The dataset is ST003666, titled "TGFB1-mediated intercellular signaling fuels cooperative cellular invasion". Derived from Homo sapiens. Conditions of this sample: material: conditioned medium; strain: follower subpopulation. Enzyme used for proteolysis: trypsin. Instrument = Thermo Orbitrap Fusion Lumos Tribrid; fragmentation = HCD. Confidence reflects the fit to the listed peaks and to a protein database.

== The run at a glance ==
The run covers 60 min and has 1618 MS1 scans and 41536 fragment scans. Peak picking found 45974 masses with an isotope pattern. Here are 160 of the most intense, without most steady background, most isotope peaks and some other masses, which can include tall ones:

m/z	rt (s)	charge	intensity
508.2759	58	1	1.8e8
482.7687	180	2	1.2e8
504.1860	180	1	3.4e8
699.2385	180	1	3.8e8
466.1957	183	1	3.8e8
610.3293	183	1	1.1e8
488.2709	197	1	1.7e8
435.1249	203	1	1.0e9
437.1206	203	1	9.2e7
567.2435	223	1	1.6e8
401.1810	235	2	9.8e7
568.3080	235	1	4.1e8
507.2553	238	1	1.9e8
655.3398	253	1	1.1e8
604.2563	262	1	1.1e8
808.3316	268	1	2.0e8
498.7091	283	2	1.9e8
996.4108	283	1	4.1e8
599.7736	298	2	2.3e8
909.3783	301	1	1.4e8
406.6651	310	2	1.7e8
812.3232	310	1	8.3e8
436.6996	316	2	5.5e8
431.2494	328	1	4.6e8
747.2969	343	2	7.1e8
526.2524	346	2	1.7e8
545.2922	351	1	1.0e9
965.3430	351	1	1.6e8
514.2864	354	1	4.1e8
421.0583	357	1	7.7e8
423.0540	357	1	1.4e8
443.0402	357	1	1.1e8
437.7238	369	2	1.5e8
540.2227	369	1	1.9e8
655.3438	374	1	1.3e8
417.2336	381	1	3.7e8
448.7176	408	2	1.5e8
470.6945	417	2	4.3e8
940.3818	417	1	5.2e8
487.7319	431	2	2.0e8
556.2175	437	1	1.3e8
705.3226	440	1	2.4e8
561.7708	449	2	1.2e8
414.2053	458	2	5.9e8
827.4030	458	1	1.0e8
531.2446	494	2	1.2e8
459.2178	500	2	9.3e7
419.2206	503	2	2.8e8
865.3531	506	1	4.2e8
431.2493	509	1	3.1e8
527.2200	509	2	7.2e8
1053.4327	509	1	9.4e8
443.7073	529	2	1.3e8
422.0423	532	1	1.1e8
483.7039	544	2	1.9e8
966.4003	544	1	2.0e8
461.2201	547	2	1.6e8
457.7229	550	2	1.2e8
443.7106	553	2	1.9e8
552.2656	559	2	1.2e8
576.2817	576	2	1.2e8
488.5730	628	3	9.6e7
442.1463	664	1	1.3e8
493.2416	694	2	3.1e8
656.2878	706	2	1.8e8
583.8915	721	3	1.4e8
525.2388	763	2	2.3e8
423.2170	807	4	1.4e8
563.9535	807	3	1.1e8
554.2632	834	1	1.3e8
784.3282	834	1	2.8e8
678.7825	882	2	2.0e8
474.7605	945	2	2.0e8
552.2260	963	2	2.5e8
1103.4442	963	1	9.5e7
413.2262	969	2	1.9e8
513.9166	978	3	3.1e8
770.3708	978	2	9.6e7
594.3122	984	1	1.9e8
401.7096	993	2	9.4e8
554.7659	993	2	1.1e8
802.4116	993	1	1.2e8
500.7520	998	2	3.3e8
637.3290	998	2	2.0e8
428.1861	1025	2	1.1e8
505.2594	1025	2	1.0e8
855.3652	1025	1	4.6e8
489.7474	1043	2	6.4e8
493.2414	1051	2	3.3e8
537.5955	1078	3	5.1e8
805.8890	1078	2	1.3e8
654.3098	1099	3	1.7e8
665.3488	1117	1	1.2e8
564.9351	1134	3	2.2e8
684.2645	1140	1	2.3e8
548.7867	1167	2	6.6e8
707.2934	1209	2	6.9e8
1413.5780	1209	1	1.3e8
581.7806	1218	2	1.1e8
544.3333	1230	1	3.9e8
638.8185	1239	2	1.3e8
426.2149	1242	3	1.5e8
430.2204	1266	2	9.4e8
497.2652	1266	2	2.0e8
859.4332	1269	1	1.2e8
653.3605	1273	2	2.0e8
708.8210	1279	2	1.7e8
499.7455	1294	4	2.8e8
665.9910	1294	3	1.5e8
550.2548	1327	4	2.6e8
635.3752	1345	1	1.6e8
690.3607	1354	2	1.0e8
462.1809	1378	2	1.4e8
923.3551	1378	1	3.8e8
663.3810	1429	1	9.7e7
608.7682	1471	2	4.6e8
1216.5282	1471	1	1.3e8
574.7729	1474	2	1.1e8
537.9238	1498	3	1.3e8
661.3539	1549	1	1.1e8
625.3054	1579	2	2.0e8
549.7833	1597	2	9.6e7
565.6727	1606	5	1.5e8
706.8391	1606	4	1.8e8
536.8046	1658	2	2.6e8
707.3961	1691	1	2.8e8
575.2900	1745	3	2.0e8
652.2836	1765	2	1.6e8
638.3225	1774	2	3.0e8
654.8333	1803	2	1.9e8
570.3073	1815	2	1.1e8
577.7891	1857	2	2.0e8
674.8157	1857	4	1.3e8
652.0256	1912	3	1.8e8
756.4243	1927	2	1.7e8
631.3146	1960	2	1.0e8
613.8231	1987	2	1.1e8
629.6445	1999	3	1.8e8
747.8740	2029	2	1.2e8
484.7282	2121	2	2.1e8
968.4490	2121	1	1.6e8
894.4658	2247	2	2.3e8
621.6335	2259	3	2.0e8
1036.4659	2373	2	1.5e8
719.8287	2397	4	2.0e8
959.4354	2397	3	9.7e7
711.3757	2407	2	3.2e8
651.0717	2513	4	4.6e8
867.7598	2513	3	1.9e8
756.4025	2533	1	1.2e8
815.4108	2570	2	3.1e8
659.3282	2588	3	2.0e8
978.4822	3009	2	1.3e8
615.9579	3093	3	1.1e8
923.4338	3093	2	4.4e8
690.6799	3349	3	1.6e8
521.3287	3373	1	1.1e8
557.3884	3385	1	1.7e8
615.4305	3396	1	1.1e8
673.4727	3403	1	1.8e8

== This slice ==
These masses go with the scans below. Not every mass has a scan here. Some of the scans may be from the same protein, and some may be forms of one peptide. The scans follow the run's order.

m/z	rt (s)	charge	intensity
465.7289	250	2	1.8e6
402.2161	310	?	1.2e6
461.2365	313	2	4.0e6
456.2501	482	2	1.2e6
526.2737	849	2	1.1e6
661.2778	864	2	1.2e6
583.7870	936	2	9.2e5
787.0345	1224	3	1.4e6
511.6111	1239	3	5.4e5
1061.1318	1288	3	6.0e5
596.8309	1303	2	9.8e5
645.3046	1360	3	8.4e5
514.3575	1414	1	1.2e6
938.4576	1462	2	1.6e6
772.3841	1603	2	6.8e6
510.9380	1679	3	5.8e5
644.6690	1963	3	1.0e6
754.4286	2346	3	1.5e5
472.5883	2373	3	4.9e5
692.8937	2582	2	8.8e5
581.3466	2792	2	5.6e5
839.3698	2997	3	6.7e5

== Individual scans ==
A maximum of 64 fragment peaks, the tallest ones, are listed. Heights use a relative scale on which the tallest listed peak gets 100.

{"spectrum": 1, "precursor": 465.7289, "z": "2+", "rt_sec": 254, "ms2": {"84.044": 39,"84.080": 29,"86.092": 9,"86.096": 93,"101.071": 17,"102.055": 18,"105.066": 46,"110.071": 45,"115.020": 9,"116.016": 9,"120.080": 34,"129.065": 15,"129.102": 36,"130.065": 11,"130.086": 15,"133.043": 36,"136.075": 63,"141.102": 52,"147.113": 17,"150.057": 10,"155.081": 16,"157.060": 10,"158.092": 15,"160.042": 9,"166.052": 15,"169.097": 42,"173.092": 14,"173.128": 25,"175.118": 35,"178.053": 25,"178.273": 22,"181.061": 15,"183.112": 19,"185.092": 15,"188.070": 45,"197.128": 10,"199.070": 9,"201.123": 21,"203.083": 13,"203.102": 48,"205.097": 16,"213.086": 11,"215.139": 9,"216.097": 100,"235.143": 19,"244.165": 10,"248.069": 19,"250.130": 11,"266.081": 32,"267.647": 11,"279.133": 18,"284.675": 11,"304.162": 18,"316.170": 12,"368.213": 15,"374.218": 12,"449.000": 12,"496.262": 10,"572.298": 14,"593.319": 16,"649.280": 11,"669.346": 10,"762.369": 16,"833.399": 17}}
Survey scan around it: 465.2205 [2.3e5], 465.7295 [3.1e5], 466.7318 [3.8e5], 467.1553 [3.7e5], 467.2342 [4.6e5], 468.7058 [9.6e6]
Peptide call: PALSEEER [favoured]
Annotated peaks: 86.096 (imm L/I); 141.102 (a2); 169.097 (b2); 84.044 (imm E-H2O); 175.118 (y1); 304.162 (y2); 102.055 (imm E); 833.399 (y7); 762.369 (y6); 158.092 (y1-NH3); 649.280 (y5)

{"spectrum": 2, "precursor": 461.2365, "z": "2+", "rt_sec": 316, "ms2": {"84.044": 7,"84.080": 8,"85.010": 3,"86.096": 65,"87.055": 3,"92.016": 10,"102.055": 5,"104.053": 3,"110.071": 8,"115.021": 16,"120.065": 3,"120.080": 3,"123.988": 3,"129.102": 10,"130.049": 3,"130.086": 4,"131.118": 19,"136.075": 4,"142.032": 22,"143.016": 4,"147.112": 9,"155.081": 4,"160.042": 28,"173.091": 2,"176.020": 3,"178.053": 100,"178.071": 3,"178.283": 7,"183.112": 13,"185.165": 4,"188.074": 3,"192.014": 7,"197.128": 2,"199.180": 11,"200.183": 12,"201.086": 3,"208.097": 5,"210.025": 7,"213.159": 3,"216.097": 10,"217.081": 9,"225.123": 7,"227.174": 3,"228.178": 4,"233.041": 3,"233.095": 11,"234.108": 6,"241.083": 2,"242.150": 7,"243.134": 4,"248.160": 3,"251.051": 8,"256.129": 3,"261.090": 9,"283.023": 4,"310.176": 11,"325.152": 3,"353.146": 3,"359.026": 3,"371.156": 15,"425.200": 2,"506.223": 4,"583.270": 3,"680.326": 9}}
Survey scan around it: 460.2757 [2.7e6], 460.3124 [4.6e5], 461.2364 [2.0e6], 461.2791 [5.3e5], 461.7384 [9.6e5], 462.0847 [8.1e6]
Peptide call: LQPGTDYK [favoured]
Annotated peaks: 86.096 (imm L/I); 371.156 (int(PGTD)); 310.176 (y2); 129.102 (y1-H2O); 147.112 (y1); 680.326 (y6); 84.080 (imm K-NH3); 225.123 (b2-NH3); 84.044 (imm Q-NH3); 242.150 (b2); 130.086 (y1-NH3); 136.075 (imm Y); 583.270 (y5); 256.129 (int(PGT)); 425.200 (y3)

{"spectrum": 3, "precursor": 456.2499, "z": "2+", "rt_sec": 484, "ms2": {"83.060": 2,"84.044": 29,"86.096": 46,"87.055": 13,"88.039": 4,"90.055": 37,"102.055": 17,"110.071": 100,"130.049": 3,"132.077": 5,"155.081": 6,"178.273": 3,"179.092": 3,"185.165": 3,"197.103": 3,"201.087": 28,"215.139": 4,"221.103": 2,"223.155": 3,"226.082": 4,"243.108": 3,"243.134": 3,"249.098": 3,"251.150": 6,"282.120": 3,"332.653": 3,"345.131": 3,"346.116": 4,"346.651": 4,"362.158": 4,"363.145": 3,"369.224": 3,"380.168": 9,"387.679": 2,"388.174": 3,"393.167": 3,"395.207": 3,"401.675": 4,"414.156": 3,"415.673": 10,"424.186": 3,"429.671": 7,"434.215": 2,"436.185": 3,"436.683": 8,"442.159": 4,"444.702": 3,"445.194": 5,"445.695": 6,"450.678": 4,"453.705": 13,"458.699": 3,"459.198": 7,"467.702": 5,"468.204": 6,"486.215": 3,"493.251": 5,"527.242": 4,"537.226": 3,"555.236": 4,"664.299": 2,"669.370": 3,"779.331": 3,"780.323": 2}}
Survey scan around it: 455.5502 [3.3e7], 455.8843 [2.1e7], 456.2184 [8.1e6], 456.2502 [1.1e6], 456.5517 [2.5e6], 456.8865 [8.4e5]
Peptide call: no confident match

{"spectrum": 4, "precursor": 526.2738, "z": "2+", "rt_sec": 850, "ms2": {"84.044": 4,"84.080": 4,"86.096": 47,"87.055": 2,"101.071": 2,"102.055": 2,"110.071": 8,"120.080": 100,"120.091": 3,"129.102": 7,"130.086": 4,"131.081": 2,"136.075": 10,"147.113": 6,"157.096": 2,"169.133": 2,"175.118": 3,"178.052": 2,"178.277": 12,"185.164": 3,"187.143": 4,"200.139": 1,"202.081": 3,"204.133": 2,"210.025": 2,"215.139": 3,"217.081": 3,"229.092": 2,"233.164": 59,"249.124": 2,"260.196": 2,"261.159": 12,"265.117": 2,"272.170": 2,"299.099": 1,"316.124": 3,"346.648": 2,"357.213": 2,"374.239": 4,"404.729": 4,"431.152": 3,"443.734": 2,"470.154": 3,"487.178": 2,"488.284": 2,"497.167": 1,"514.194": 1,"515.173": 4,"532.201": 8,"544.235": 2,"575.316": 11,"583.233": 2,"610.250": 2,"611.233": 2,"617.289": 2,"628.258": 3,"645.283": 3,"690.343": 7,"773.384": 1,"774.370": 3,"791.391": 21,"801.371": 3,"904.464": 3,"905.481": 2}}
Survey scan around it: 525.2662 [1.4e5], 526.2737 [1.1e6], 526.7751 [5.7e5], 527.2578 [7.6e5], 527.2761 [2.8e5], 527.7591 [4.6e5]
Peptide call: FLTDSNNIK [secure]
Annotated peaks: 120.080 (imm F); 233.164 (a2); 86.096 (imm L/I); 791.391 (y7); 261.159 (b2); 575.316 (y5); 690.343 (y6); 129.102 (y1-H2O); 147.113 (y1); 84.080 (imm K-NH3); 187.143 (int(LT-CO)); 130.086 (y1-NH3); 374.239 (y3); 316.124 (int(SNN)); 431.152 (int(DSNN)); 202.081 (int(SN)); 215.139 (int(LT)); 774.370 (y7-NH3); 904.464 (y8); 217.081 (int(TD)); 260.196 (y2); 87.055 (imm N); 488.284 (y4); 357.213 (y3-NH3); 443.734 (y8-H2O++); 229.092 (int(NN)); 773.384 (y7-H2O)

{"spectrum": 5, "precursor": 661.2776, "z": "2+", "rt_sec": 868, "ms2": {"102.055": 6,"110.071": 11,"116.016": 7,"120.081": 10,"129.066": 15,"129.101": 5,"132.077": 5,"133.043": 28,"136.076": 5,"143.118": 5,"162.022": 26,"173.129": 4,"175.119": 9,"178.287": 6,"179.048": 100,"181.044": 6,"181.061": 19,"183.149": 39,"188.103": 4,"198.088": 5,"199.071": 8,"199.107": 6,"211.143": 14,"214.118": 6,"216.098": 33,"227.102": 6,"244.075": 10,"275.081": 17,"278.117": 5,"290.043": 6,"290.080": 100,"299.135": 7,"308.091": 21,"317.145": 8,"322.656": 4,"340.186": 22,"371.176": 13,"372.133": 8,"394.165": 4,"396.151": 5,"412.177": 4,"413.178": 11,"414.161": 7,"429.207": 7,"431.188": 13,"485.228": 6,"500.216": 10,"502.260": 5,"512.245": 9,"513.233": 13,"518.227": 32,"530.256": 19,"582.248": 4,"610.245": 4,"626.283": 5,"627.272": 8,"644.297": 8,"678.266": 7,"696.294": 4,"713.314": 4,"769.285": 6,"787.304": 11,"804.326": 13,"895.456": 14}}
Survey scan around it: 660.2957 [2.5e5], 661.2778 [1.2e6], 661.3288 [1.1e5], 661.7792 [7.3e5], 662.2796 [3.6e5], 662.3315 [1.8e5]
Peptide call: TNTNVNC[+57.0215]PIEC[+57.0215] [secure]
Annotated peaks: 179.048 (y1); 290.080 (y2-H2O); 183.149 (int(PI-CO)); 216.098 (b2); 518.227 (y4); 133.043 (imm C(cam)); 340.186 (int(PIE)); 308.091 (y2); 530.256 (b5); 275.081 (int(NC[+57.0215])); 211.143 (int(PI)); 804.326 (b7); 371.176 (int(C[+57.0215]PI)); 431.188 (b4); 513.233 (b5-NH3); 413.178 (b4-H2O); 787.304 (b7-NH3); 500.216 (y4-H2O); 512.245 (b5-H2O); 317.145 (b3); 372.133 (int(NC[+57.0215]P)); 644.297 (b6); 199.071 (b2-NH3); 627.272 (b6-NH3); 299.135 (b3-H2O); 429.207 (int(NTNV)); 414.161 (b4-NH3); 102.055 (imm E); 214.118 (int(NV)); 502.260 (a5); 626.283 (b6-H2O); 198.088 (b2-H2O); 188.103 (a2)

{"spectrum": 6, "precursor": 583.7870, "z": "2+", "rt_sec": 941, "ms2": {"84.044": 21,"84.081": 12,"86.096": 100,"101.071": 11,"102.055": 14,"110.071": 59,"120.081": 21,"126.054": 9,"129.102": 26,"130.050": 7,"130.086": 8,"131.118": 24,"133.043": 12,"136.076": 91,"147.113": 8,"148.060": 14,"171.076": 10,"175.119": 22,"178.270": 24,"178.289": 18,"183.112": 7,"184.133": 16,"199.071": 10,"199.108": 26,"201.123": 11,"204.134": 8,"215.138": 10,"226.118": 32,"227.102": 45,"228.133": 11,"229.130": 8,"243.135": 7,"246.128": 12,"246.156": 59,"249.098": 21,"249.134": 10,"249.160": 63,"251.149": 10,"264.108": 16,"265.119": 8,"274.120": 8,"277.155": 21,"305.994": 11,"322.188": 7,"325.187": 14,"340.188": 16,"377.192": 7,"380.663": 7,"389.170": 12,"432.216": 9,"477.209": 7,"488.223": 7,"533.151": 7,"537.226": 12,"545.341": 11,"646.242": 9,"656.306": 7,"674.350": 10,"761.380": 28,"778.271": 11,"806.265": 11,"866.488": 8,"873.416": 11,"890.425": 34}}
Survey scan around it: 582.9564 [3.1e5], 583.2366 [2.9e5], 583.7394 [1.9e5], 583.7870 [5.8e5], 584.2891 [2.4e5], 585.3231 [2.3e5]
Peptide call: LYESELADAR [secure]
Annotated peaks: 86.096 (imm L/I); 136.076 (imm Y); 249.160 (a2); 246.156 (y2); 890.425 (y8); 761.380 (y7); 175.119 (y1); 84.044 (imm E-H2O); 277.155 (b2); 102.055 (imm E); 674.350 (y6); 432.216 (y4); 229.130 (y2-NH3)

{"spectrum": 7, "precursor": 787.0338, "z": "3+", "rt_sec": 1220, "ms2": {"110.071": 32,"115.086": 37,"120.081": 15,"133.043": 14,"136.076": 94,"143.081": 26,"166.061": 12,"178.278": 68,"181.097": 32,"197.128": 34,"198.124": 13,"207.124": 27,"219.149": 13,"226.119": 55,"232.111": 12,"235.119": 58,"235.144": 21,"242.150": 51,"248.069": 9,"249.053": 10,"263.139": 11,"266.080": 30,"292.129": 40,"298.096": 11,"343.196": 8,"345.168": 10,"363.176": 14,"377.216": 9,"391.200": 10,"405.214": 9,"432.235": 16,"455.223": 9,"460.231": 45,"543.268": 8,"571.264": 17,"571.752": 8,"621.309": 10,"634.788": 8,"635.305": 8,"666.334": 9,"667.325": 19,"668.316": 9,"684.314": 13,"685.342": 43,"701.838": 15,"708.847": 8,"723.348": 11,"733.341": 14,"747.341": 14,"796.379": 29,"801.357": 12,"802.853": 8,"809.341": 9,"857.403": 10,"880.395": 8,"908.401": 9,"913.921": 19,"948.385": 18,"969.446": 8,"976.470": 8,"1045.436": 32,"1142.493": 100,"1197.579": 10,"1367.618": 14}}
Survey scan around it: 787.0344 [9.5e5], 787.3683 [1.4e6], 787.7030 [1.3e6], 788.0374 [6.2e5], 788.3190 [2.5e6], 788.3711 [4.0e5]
Peptide call: AAVYQPQPHPQPPPYGHC[+57.0215]VTD [probable]
Annotated peaks: 1142.493 (y10); 136.076 (imm Y); 242.150 (b3); 460.231 (int(PQPH)); 685.342 (int(PQPHPQ)); 115.086 (a2); 110.071 (imm H); 1045.436 (y9); 143.081 (b2); 913.921 (y16++); 948.385 (y8); 1367.618 (y12); 133.043 (imm C(cam)); 363.176 (int(QPH)); 684.314 (y12++); 801.357 (y14++); 391.200 (int(VYQ)); 405.214 (b4); 377.216 (a4); 969.446 (y17-NH3++); 571.752 (y10++)

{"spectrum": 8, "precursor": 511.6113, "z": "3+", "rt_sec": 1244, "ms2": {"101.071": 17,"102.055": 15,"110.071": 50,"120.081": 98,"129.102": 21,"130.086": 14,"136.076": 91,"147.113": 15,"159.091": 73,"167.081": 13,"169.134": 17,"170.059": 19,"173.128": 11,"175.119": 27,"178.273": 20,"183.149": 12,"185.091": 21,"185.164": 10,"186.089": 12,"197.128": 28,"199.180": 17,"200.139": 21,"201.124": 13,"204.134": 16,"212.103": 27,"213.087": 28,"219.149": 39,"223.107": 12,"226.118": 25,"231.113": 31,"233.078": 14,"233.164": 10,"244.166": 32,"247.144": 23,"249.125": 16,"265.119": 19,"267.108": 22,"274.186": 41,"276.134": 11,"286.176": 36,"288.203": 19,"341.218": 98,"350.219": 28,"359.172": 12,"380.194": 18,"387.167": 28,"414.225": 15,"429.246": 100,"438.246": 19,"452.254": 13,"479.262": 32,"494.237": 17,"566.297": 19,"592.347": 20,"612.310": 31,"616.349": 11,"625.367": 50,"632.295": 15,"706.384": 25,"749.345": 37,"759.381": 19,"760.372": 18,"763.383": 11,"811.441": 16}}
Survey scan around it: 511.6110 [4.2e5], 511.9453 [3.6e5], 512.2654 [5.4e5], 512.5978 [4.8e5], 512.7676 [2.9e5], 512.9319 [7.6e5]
Peptide call: IVHELNPNFQPPK [secure]
Annotated peaks: 341.218 (y3); 120.081 (imm F); 110.071 (imm H); 479.262 (b4); 244.166 (y2); 350.219 (b3); 706.384 (b6); 129.102 (y1-H2O); 592.347 (b5); 380.194 (int(HEL)); 494.237 (int(HELN)); 101.071 (imm Q); 414.225 (y7++); 102.055 (imm E); 147.113 (y1); 130.086 (y1-NH3); 452.254 (y4-NH3); 359.172 (int(PNF)); 616.349 (y5); 185.164 (a2)

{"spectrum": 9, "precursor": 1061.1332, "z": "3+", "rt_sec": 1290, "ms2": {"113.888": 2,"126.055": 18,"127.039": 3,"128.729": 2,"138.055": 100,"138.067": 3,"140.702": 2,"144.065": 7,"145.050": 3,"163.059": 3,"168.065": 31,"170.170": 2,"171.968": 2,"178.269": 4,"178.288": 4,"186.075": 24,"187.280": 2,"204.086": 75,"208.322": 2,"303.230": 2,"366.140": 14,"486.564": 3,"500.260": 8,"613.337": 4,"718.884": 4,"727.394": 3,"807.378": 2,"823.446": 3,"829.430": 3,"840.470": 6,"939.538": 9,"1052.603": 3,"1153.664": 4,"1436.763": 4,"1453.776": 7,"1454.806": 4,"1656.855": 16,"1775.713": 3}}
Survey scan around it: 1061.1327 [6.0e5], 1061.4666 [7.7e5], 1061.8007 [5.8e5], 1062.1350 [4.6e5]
Peptide call: GNETIVNLIHSTR with an N-glycan of about 1728 Da, composition not settled [probable]
Annotated peaks: 138.055 (oxonium HexNAc fragment); 204.086 (oxonium HexNAc); 168.065 (oxonium HexNAc-2H2O); 186.075 (oxonium HexNAc-H2O); 1656.855 (Y1); 366.140 (oxonium HexHexNAc); 939.538 (y8); 500.260 (y4); 144.065 (oxonium HexNAc fragment); 1453.776 (Y0); 840.470 (y7); 613.337 (y5); 1153.664 (y10); 727.394 (Y0++); 1052.603 (y9); 823.446 (b8-H2O)

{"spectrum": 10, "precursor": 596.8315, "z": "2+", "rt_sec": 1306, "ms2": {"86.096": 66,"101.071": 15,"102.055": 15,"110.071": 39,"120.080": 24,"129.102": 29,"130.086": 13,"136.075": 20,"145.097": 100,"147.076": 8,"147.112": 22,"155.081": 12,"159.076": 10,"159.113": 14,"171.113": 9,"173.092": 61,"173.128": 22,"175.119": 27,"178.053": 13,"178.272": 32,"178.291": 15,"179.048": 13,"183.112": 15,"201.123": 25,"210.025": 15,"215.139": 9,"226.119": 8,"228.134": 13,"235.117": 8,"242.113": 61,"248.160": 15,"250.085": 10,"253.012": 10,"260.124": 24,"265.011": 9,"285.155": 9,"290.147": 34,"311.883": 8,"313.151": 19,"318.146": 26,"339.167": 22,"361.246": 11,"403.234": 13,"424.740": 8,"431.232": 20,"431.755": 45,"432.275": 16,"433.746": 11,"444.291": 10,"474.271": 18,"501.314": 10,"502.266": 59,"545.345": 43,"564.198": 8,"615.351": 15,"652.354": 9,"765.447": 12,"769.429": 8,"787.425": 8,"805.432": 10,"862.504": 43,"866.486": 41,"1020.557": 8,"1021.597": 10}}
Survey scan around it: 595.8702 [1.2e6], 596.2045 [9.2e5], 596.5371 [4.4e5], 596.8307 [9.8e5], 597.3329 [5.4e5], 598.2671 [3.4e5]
Peptide call: TASAPGYLAITK [secure]
Annotated peaks: 145.097 (a2); 86.096 (imm L/I); 242.113 (b3-H2O); 173.092 (b2); 502.266 (int(PGYLA)); 431.755 (y8++); 862.504 (y8); 129.102 (y1-H2O); 318.146 (int(PGY)); 260.124 (b3); 147.112 (y1); 136.075 (imm Y); 313.151 (b4-H2O); 432.275 (y4); 248.160 (y2); 615.351 (int(PGYLAI)); 130.086 (y1-NH3); 155.081 (b2-H2O); 765.447 (y7); 361.246 (y3); 159.076 (int(AS)); 215.139 (int(IT)); 226.119 (int(APG)); 1020.557 (y10)

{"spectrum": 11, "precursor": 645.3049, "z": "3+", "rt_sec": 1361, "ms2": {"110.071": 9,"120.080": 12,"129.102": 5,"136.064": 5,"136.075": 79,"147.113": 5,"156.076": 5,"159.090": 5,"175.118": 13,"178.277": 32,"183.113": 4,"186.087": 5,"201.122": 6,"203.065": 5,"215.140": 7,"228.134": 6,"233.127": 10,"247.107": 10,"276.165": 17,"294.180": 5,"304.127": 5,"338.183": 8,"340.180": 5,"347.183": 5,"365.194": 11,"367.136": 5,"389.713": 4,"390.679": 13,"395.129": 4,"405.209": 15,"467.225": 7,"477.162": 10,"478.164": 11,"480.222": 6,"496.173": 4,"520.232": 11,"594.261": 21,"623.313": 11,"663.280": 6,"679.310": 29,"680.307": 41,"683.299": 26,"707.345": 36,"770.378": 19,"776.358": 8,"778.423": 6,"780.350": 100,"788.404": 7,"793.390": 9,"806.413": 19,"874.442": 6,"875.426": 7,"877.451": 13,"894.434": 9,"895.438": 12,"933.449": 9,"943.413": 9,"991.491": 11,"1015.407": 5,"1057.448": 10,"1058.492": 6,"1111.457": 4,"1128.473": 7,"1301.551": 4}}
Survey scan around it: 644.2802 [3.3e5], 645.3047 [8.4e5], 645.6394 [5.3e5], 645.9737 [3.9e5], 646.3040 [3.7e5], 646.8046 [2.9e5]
Peptide call: NLHGGDLVANYPYDETR [secure]
Annotated peaks: 780.350 (y6); 136.075 (imm Y); 707.345 (b7); 683.299 (y5); 594.261 (b6); 806.413 (b8); 276.165 (y2); 405.209 (y3); 175.118 (y1); 390.679 (y6++); 877.451 (b9); 991.491 (b10); 520.232 (y4); 365.194 (b3); 1057.448 (y8); 943.413 (y7); 110.071 (imm H); 776.358 (y14-H2O++); 788.404 (b8-H2O); 778.423 (a8); 228.134 (b2); 186.087 (int(AN)); 347.183 (b3-H2O); 367.136 (int(HGGD)); 1111.457 (y9-NH3)

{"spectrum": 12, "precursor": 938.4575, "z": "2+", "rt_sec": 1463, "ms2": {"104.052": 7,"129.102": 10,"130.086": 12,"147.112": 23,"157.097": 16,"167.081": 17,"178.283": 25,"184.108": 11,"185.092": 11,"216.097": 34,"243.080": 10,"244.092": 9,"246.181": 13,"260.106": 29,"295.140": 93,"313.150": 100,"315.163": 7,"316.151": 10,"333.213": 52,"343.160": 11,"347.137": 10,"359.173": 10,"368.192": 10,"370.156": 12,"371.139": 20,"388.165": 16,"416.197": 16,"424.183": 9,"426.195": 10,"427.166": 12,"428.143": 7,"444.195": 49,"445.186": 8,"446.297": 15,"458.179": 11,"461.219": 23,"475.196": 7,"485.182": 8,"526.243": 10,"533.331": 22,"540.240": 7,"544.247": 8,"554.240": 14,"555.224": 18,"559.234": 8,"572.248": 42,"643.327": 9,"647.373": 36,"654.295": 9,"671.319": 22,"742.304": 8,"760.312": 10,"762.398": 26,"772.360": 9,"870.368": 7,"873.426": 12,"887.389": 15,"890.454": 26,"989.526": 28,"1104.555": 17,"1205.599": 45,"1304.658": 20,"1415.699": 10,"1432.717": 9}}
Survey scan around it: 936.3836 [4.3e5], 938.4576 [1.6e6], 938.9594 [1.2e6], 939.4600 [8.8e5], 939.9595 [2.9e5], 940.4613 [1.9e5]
Peptide call: PSQMQVTDVQDNSISVK [secure]
Annotated peaks: 313.150 (b3); 295.140 (b3-H2O); 333.213 (y3); 444.195 (b4); 1205.599 (y11); 572.248 (b5); 647.373 (y6); 216.097 (int(SQ)); 260.106 (int(QM)); 989.526 (y9); 762.398 (y7); 890.454 (y8); 147.112 (y1); 533.331 (y5); 671.319 (b6); 1304.658 (y12); 555.224 (b5-NH3); 167.081 (b2-H2O); 1104.555 (y10); 416.197 (a4); 157.097 (a2); 388.165 (int(QMQ)); 446.297 (y4); 887.389 (b8); 554.240 (b5-H2O); 246.181 (y2); 873.426 (y8-NH3); 130.086 (y1-NH3); 427.166 (b4-NH3); 185.092 (b2); 343.160 (int(DVQ)); 1415.699 (y13-NH3); 129.102 (y1-H2O); 359.173 (int(MQV)); 316.151 (int(VTD)); 347.137 (int(SQM)); 643.327 (a6); 1432.717 (y13); 654.295 (b6-NH3); 772.360 (b7); 244.092 (int(QD)); 475.196 (int(SQMQ)); 315.163 (int(NSI)); 870.368 (b8-NH3); 104.052 (imm M)

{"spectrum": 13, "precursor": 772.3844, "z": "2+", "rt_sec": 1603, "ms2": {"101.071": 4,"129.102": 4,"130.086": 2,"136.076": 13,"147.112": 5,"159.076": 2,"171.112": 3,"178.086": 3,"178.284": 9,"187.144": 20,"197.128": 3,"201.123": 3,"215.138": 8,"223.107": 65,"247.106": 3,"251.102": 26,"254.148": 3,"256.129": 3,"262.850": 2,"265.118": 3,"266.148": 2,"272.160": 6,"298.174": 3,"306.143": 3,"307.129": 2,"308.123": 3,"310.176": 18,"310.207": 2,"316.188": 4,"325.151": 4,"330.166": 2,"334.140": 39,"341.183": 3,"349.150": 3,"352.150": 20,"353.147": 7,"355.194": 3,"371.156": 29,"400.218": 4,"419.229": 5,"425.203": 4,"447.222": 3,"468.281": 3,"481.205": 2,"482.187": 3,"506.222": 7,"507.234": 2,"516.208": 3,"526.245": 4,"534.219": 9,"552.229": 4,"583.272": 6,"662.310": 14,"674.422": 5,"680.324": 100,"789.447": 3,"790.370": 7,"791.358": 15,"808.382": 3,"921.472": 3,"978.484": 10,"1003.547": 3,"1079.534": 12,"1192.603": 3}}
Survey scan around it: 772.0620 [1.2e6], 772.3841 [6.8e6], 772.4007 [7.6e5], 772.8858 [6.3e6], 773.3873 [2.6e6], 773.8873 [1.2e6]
Peptide call: SYTITGLQPGTDYK [secure]
Annotated peaks: 680.324 (y6); 223.107 (a2); 334.140 (b3-H2O); 371.156 (int(PGTD)); 251.102 (b2); 187.144 (int(TI-CO)); 352.150 (b3); 310.176 (y2); 791.358 (y7-NH3); 662.310 (y6-H2O); 136.076 (imm Y); 1079.534 (y10); 978.484 (y9); 534.219 (int(PGTDY)); 215.138 (int(TI)); 790.370 (y7-H2O); 583.272 (y5); 272.160 (int(ITG)); 147.112 (y1); 425.203 (y3); 400.218 (int(TGLQ)); 526.245 (y4); 316.188 (int(TIT)); 129.102 (y1-H2O); 101.071 (imm Q); 247.106 (int(YT-H2O)); 256.129 (int(PGT)); 298.174 (int(TIT-H2O)); 171.112 (int(GL)); 921.472 (y8); 447.222 (b4-H2O); 197.128 (int(TI-H2O)); 808.382 (y7); 265.118 (int(YT)); 254.148 (int(ITG-H2O)); 130.086 (y1-NH3); 159.076 (int(TG))

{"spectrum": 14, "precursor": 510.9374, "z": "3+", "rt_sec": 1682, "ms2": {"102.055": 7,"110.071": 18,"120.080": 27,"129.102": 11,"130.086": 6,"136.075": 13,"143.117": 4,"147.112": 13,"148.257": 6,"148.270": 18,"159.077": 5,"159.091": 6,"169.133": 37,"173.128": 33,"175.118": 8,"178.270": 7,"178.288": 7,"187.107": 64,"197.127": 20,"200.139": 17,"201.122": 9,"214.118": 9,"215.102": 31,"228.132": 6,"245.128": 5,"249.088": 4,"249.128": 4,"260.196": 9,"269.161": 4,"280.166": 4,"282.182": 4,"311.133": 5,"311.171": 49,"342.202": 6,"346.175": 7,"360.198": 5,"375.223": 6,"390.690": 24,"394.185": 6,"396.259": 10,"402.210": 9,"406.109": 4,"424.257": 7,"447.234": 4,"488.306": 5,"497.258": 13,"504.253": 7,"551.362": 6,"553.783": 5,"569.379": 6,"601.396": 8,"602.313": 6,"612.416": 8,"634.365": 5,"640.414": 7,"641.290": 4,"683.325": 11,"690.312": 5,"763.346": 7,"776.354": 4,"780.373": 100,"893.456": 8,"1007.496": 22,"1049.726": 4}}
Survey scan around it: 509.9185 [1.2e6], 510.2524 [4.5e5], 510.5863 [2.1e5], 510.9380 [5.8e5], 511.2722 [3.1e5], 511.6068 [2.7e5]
Peptide call: DVIPVNLPGEHGQR [secure]
Annotated peaks: 780.373 (y7); 187.107 (a2); 311.171 (int(PVN)); 169.133 (int(PV-CO)); 215.102 (b2); 390.690 (y7++); 1007.496 (y9); 197.127 (int(PV)); 110.071 (imm H); 200.139 (int(NL-CO)); 497.258 (y4); 683.325 (y6); 214.118 (int(VN)); 893.456 (y8); 175.118 (y1); 102.055 (imm E); 424.257 (int(IPVN)); 763.346 (y7-NH3); 504.253 (y9++); 602.313 (y11++); 228.132 (int(NL)); 360.198 (y3); 553.783 (y10++); 447.234 (y8++); 249.128 (y4++)

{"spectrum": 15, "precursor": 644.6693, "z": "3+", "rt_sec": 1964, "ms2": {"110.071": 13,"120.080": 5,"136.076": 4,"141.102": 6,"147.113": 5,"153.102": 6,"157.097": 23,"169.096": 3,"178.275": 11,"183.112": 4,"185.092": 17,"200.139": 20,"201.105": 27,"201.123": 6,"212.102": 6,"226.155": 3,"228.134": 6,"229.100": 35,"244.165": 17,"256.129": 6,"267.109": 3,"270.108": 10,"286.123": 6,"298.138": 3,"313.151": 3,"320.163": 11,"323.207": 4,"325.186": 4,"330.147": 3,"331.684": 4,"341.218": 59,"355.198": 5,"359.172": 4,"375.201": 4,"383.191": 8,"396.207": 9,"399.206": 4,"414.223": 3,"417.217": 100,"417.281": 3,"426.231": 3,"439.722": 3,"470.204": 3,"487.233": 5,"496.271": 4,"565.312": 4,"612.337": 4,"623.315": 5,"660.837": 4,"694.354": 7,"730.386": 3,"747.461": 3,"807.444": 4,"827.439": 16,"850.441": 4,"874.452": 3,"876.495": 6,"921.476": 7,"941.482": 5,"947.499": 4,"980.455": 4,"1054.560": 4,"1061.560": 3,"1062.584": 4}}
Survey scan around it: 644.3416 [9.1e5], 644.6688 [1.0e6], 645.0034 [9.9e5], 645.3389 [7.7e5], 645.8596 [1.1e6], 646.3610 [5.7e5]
Compared with scan 8, this peptide measures about 399.17 Da heavier. Shared peaks include scan 8's y1, y2, y3 and y7++.
Peptide call: SPAGSIVHELNPNFQPPK [secure]
Annotated peaks: 341.218 (y3); 157.097 (a2); 185.092 (b2); 244.165 (y2); 827.439 (y7); 110.071 (imm H); 228.134 (a3); 256.129 (b3); 941.482 (y8); 120.080 (imm F); 147.113 (y1); 375.201 (b8++); 660.837 (y11++); 1054.560 (y9); 323.207 (y3-H2O); 359.172 (int(PNF)); 325.186 (int(LNP)); 612.337 (b7); 226.155 (y2-H2O); 730.386 (y6); 414.223 (y7++); 313.151 (b4); 439.722 (b9++); 874.452 (y16++); 426.231 (int(PAGSI))

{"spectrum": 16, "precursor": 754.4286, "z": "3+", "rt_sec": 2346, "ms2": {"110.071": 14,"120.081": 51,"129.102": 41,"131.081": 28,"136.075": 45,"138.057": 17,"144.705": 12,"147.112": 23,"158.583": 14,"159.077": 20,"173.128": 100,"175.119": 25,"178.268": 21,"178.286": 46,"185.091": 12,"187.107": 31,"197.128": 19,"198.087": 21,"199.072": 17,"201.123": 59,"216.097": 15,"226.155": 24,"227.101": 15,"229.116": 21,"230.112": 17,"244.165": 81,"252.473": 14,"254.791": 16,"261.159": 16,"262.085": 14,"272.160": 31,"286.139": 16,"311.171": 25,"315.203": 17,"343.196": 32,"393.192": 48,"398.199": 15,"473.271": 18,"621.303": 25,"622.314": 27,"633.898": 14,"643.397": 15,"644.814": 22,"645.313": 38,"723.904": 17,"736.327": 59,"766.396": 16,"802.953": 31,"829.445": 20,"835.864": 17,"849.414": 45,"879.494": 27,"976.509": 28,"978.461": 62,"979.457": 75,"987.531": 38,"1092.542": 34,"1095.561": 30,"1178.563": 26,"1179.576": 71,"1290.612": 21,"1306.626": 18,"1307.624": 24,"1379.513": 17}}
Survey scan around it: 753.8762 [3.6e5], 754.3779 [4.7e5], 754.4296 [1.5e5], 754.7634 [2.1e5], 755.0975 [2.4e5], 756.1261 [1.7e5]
Peptide call: SALALQHRPVVLFGDLAGTAPK [probable]
Annotated peaks: 244.165 (y2); 120.081 (imm F); 129.102 (y1-H2O); 343.196 (b4); 272.160 (b3); 802.953 (b15++); 976.509 (y10); 131.081 (a2); 226.155 (y2-H2O); 147.112 (y1); 159.077 (b2); 829.445 (y9); 473.271 (y5); 315.203 (y3); 230.112 (int(AGT)); 286.139 (int(GDL)); 643.397 (b12++); 110.071 (imm H)

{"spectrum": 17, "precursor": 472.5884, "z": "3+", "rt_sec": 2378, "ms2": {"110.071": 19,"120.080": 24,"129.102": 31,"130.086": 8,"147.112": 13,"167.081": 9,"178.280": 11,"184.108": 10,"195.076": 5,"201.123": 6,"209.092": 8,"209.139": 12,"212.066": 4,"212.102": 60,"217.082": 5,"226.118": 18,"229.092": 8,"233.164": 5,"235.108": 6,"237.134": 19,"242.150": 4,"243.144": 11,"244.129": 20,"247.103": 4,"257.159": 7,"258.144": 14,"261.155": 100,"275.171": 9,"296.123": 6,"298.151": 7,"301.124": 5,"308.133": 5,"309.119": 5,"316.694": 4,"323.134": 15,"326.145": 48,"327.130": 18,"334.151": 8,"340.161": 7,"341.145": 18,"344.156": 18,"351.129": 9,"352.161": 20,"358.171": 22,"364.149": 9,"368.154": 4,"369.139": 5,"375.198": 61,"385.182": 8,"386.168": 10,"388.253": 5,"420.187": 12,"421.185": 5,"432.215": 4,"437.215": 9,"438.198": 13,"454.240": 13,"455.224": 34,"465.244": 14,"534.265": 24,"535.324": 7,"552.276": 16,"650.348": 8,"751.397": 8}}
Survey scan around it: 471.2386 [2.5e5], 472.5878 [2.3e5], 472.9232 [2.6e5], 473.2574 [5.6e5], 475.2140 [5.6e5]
Peptide call: HVDISLTDFIQK [secure]
Annotated peaks: 129.102 (y1-H2O); 534.265 (b5-H2O); 120.080 (imm F); 352.161 (b3); 237.134 (b2); 110.071 (imm H); 552.276 (b5); 465.244 (b4); 258.144 (y2-NH3); 147.112 (y1); 209.139 (a2); 275.171 (y2); 364.149 (int(TDF)); 751.397 (y6); 334.151 (b3-H2O); 650.348 (y5); 130.086 (y1-NH3); 257.159 (y2-H2O); 535.324 (y4); 388.253 (y3); 432.215 (b8-H2O++)

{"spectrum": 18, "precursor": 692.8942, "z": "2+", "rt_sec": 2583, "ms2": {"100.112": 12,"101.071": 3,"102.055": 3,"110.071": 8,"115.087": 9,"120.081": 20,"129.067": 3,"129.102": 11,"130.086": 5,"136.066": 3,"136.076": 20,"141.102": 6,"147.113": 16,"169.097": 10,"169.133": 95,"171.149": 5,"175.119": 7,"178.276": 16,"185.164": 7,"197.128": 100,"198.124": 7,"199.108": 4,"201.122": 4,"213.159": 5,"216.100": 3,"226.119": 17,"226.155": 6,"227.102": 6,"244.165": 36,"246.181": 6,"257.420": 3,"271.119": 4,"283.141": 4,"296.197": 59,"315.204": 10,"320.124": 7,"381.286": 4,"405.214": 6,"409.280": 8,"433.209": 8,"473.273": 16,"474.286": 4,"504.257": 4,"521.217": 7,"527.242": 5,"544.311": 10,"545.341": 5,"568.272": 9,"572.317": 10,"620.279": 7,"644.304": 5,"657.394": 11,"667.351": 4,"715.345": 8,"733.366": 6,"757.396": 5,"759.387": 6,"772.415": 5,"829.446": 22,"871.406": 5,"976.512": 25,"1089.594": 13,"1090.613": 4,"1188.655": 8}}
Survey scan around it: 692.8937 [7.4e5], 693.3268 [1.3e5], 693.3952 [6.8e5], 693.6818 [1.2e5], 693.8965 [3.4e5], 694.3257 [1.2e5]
Against scan 16, this peptide measures about 876.49 Da lighter. Recurring here: scan 16's y1, y2, y3, y5, y9 and y10.
Peptide call: PVVLFGDLAGTAPK [secure]
Annotated peaks: 197.128 (b2); 169.133 (a2); 296.197 (b3); 244.165 (y2); 976.512 (y10); 829.446 (y9); 120.081 (imm F); 473.273 (y5); 147.113 (y1); 1089.594 (y11); 129.102 (y1-H2O); 657.394 (y7); 169.097 (int(AP)); 315.204 (y3); 544.311 (y6); 409.280 (b4); 1188.655 (y12); 433.209 (int(LFGD)); 185.164 (int(VL-CO)); 320.124 (int(FGD)); 226.155 (y2-H2O); 141.102 (int(AP-CO)); 772.415 (y8); 130.086 (y1-NH3); 213.159 (int(VL)); 381.286 (a4); 101.071 (int(AG-CO)); 129.067 (int(AG))

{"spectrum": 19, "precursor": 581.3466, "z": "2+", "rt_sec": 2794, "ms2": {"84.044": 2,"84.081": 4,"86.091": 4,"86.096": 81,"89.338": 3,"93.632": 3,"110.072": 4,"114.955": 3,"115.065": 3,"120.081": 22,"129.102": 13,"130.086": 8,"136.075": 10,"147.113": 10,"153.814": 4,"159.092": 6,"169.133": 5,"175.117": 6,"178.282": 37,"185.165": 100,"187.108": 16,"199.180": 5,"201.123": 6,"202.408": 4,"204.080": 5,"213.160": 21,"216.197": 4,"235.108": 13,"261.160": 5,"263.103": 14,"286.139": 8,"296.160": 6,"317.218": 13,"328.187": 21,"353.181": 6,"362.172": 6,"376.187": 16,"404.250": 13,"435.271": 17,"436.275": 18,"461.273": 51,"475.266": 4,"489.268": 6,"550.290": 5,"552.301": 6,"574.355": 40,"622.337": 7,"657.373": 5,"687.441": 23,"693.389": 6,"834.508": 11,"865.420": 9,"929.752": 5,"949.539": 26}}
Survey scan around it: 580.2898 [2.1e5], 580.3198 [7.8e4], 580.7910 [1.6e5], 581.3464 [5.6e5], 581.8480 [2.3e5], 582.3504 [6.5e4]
Peptide call: LVDFLIGSGLK [secure]
Annotated peaks: 185.165 (a2); 86.096 (imm L/I); 461.273 (y5); 574.355 (y6); 949.539 (y9); 687.441 (y7); 120.081 (imm F); 213.160 (b2); 328.187 (b3); 376.187 (int(DFL)); 263.103 (int(DF)); 129.102 (y1-H2O); 235.108 (int(DF-CO)); 404.250 (y4); 317.218 (y3); 834.508 (y8); 147.113 (y1); 130.086 (y1-NH3); 362.172 (int(VDF)); 489.268 (int(DFLI)); 261.160 (int(FL)); 84.081 (imm K-NH3)

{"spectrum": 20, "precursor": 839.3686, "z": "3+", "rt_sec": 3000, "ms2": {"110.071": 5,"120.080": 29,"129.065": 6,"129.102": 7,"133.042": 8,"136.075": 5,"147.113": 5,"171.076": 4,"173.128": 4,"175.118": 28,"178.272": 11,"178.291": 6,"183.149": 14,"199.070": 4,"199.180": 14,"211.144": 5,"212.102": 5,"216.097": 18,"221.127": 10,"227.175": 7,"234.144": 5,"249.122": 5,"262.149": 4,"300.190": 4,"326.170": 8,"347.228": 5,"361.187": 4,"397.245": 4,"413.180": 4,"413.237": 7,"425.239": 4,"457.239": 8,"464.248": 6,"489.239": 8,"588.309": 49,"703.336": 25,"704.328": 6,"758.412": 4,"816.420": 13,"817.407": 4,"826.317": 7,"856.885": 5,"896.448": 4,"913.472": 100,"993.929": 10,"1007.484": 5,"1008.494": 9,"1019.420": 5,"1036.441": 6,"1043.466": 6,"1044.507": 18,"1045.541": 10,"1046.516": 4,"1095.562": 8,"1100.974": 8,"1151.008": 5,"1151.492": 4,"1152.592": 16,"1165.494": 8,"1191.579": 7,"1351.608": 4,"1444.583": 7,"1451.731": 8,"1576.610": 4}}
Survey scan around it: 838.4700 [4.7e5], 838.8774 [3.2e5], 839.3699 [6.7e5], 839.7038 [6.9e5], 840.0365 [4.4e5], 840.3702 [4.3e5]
Peptide call: TNTNVNC[+57.0215]PIEC[+57.0215]FMPLDVQADR plus a sodium ion in place of a proton (+21.982 Da), site not determined [probable]
Annotated peaks: 913.472 (y8); 588.309 (y5); 120.080 (imm F); 175.118 (y1); 703.336 (y6); 216.097 (b2); 1044.507 (y9); 183.149 (int(PI-CO)); 816.420 (y7); 993.929 (y16++); 326.170 (int(PLD)); 1165.494 (b10); 133.042 (imm C(cam)); 489.239 (y4); 457.239 (y8++); 1191.579 (y10); 1043.466 (y17++); 856.885 (y14++); 211.144 (int(PI)); 1151.008 (y19++); 361.187 (y3); 425.239 (int(PLDV)); 1351.608 (y11); 896.448 (y8-NH3); 199.070 (b2-NH3); 413.180 (b4-H2O)

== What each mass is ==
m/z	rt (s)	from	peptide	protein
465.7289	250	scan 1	PALSEEER (uncertain)	UBXN1, if the peptide is right
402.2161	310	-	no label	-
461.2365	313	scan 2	LQPGTDYK (uncertain)	FN1, if the peptide is right
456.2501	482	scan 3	no label	-
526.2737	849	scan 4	FLTDSNNIK	KARS1
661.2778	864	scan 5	TNTNVNC[+57.0215]PIEC[+57.0215]	FN1
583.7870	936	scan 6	LYESELADAR	LMNB2
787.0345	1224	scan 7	AAVYQPQPHPQPPPYGHC[+57.0215]VTD	FN1
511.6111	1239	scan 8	IVHELNPNFQPPK	NARS1
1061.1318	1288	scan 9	GNETIVNLIHSTR with an N-glycan of about 1728 Da, composition not settled	CPE
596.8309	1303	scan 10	TASAPGYLAITK	CPE
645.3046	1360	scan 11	NLHGGDLVANYPYDETR	CPE
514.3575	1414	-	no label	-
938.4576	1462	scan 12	PSQMQVTDVQDNSISVK	FN1
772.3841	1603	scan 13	SYTITGLQPGTDYK	FN1
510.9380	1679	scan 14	DVIPVNLPGEHGQR	FN1
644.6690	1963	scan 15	SPAGSIVHELNPNFQPPK	NARS1
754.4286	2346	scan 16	SALALQHRPVVLFGDLAGTAPK	MAN2B2
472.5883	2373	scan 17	HVDISLTDFIQK	KARS1
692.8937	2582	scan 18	PVVLFGDLAGTAPK	MAN2B2
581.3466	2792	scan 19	LVDFLIGSGLK	ISYNA1
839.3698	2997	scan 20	TNTNVNC[+57.0215]PIEC[+57.0215]FMPLDVQADR + a sodium ion in place of a proton (+21.982 Da) (site open)	FN1

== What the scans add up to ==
- Scans 4 and 17: 2 peptides of Lysine--tRNA ligase (KARS1, Q15046). These scans cover residues 100-111 and 557-565 of its 597 residues.
- Scans 5, 7, 12, 13, 14 and 20: 6 peptides of Fibronectin (FN1, P02751). These scans cover residues 291-311, 940-953, 1636-1652, 1958-1971 and 2452-2472 of its 2477 residues. Scan 2 may belong here too.
- Scans 8 and 15: 2 peptides of Asparagine--tRNA ligase, cytoplasmic (NARS1, O43776). These scans cover residues 368-385 of its 548 residues.
- Scans 9, 10 and 11: 3 peptides of Carboxypeptidase E (CPE, P16870). These scans cover residues 138-150, 246-262 and 422-433 of its 476 residues.
- Scans 16 and 18: 2 peptides of Epididymis-specific alpha-mannosidase (MAN2B2, Q9Y2E5). These scans cover residues 838-859 of its 1009 residues.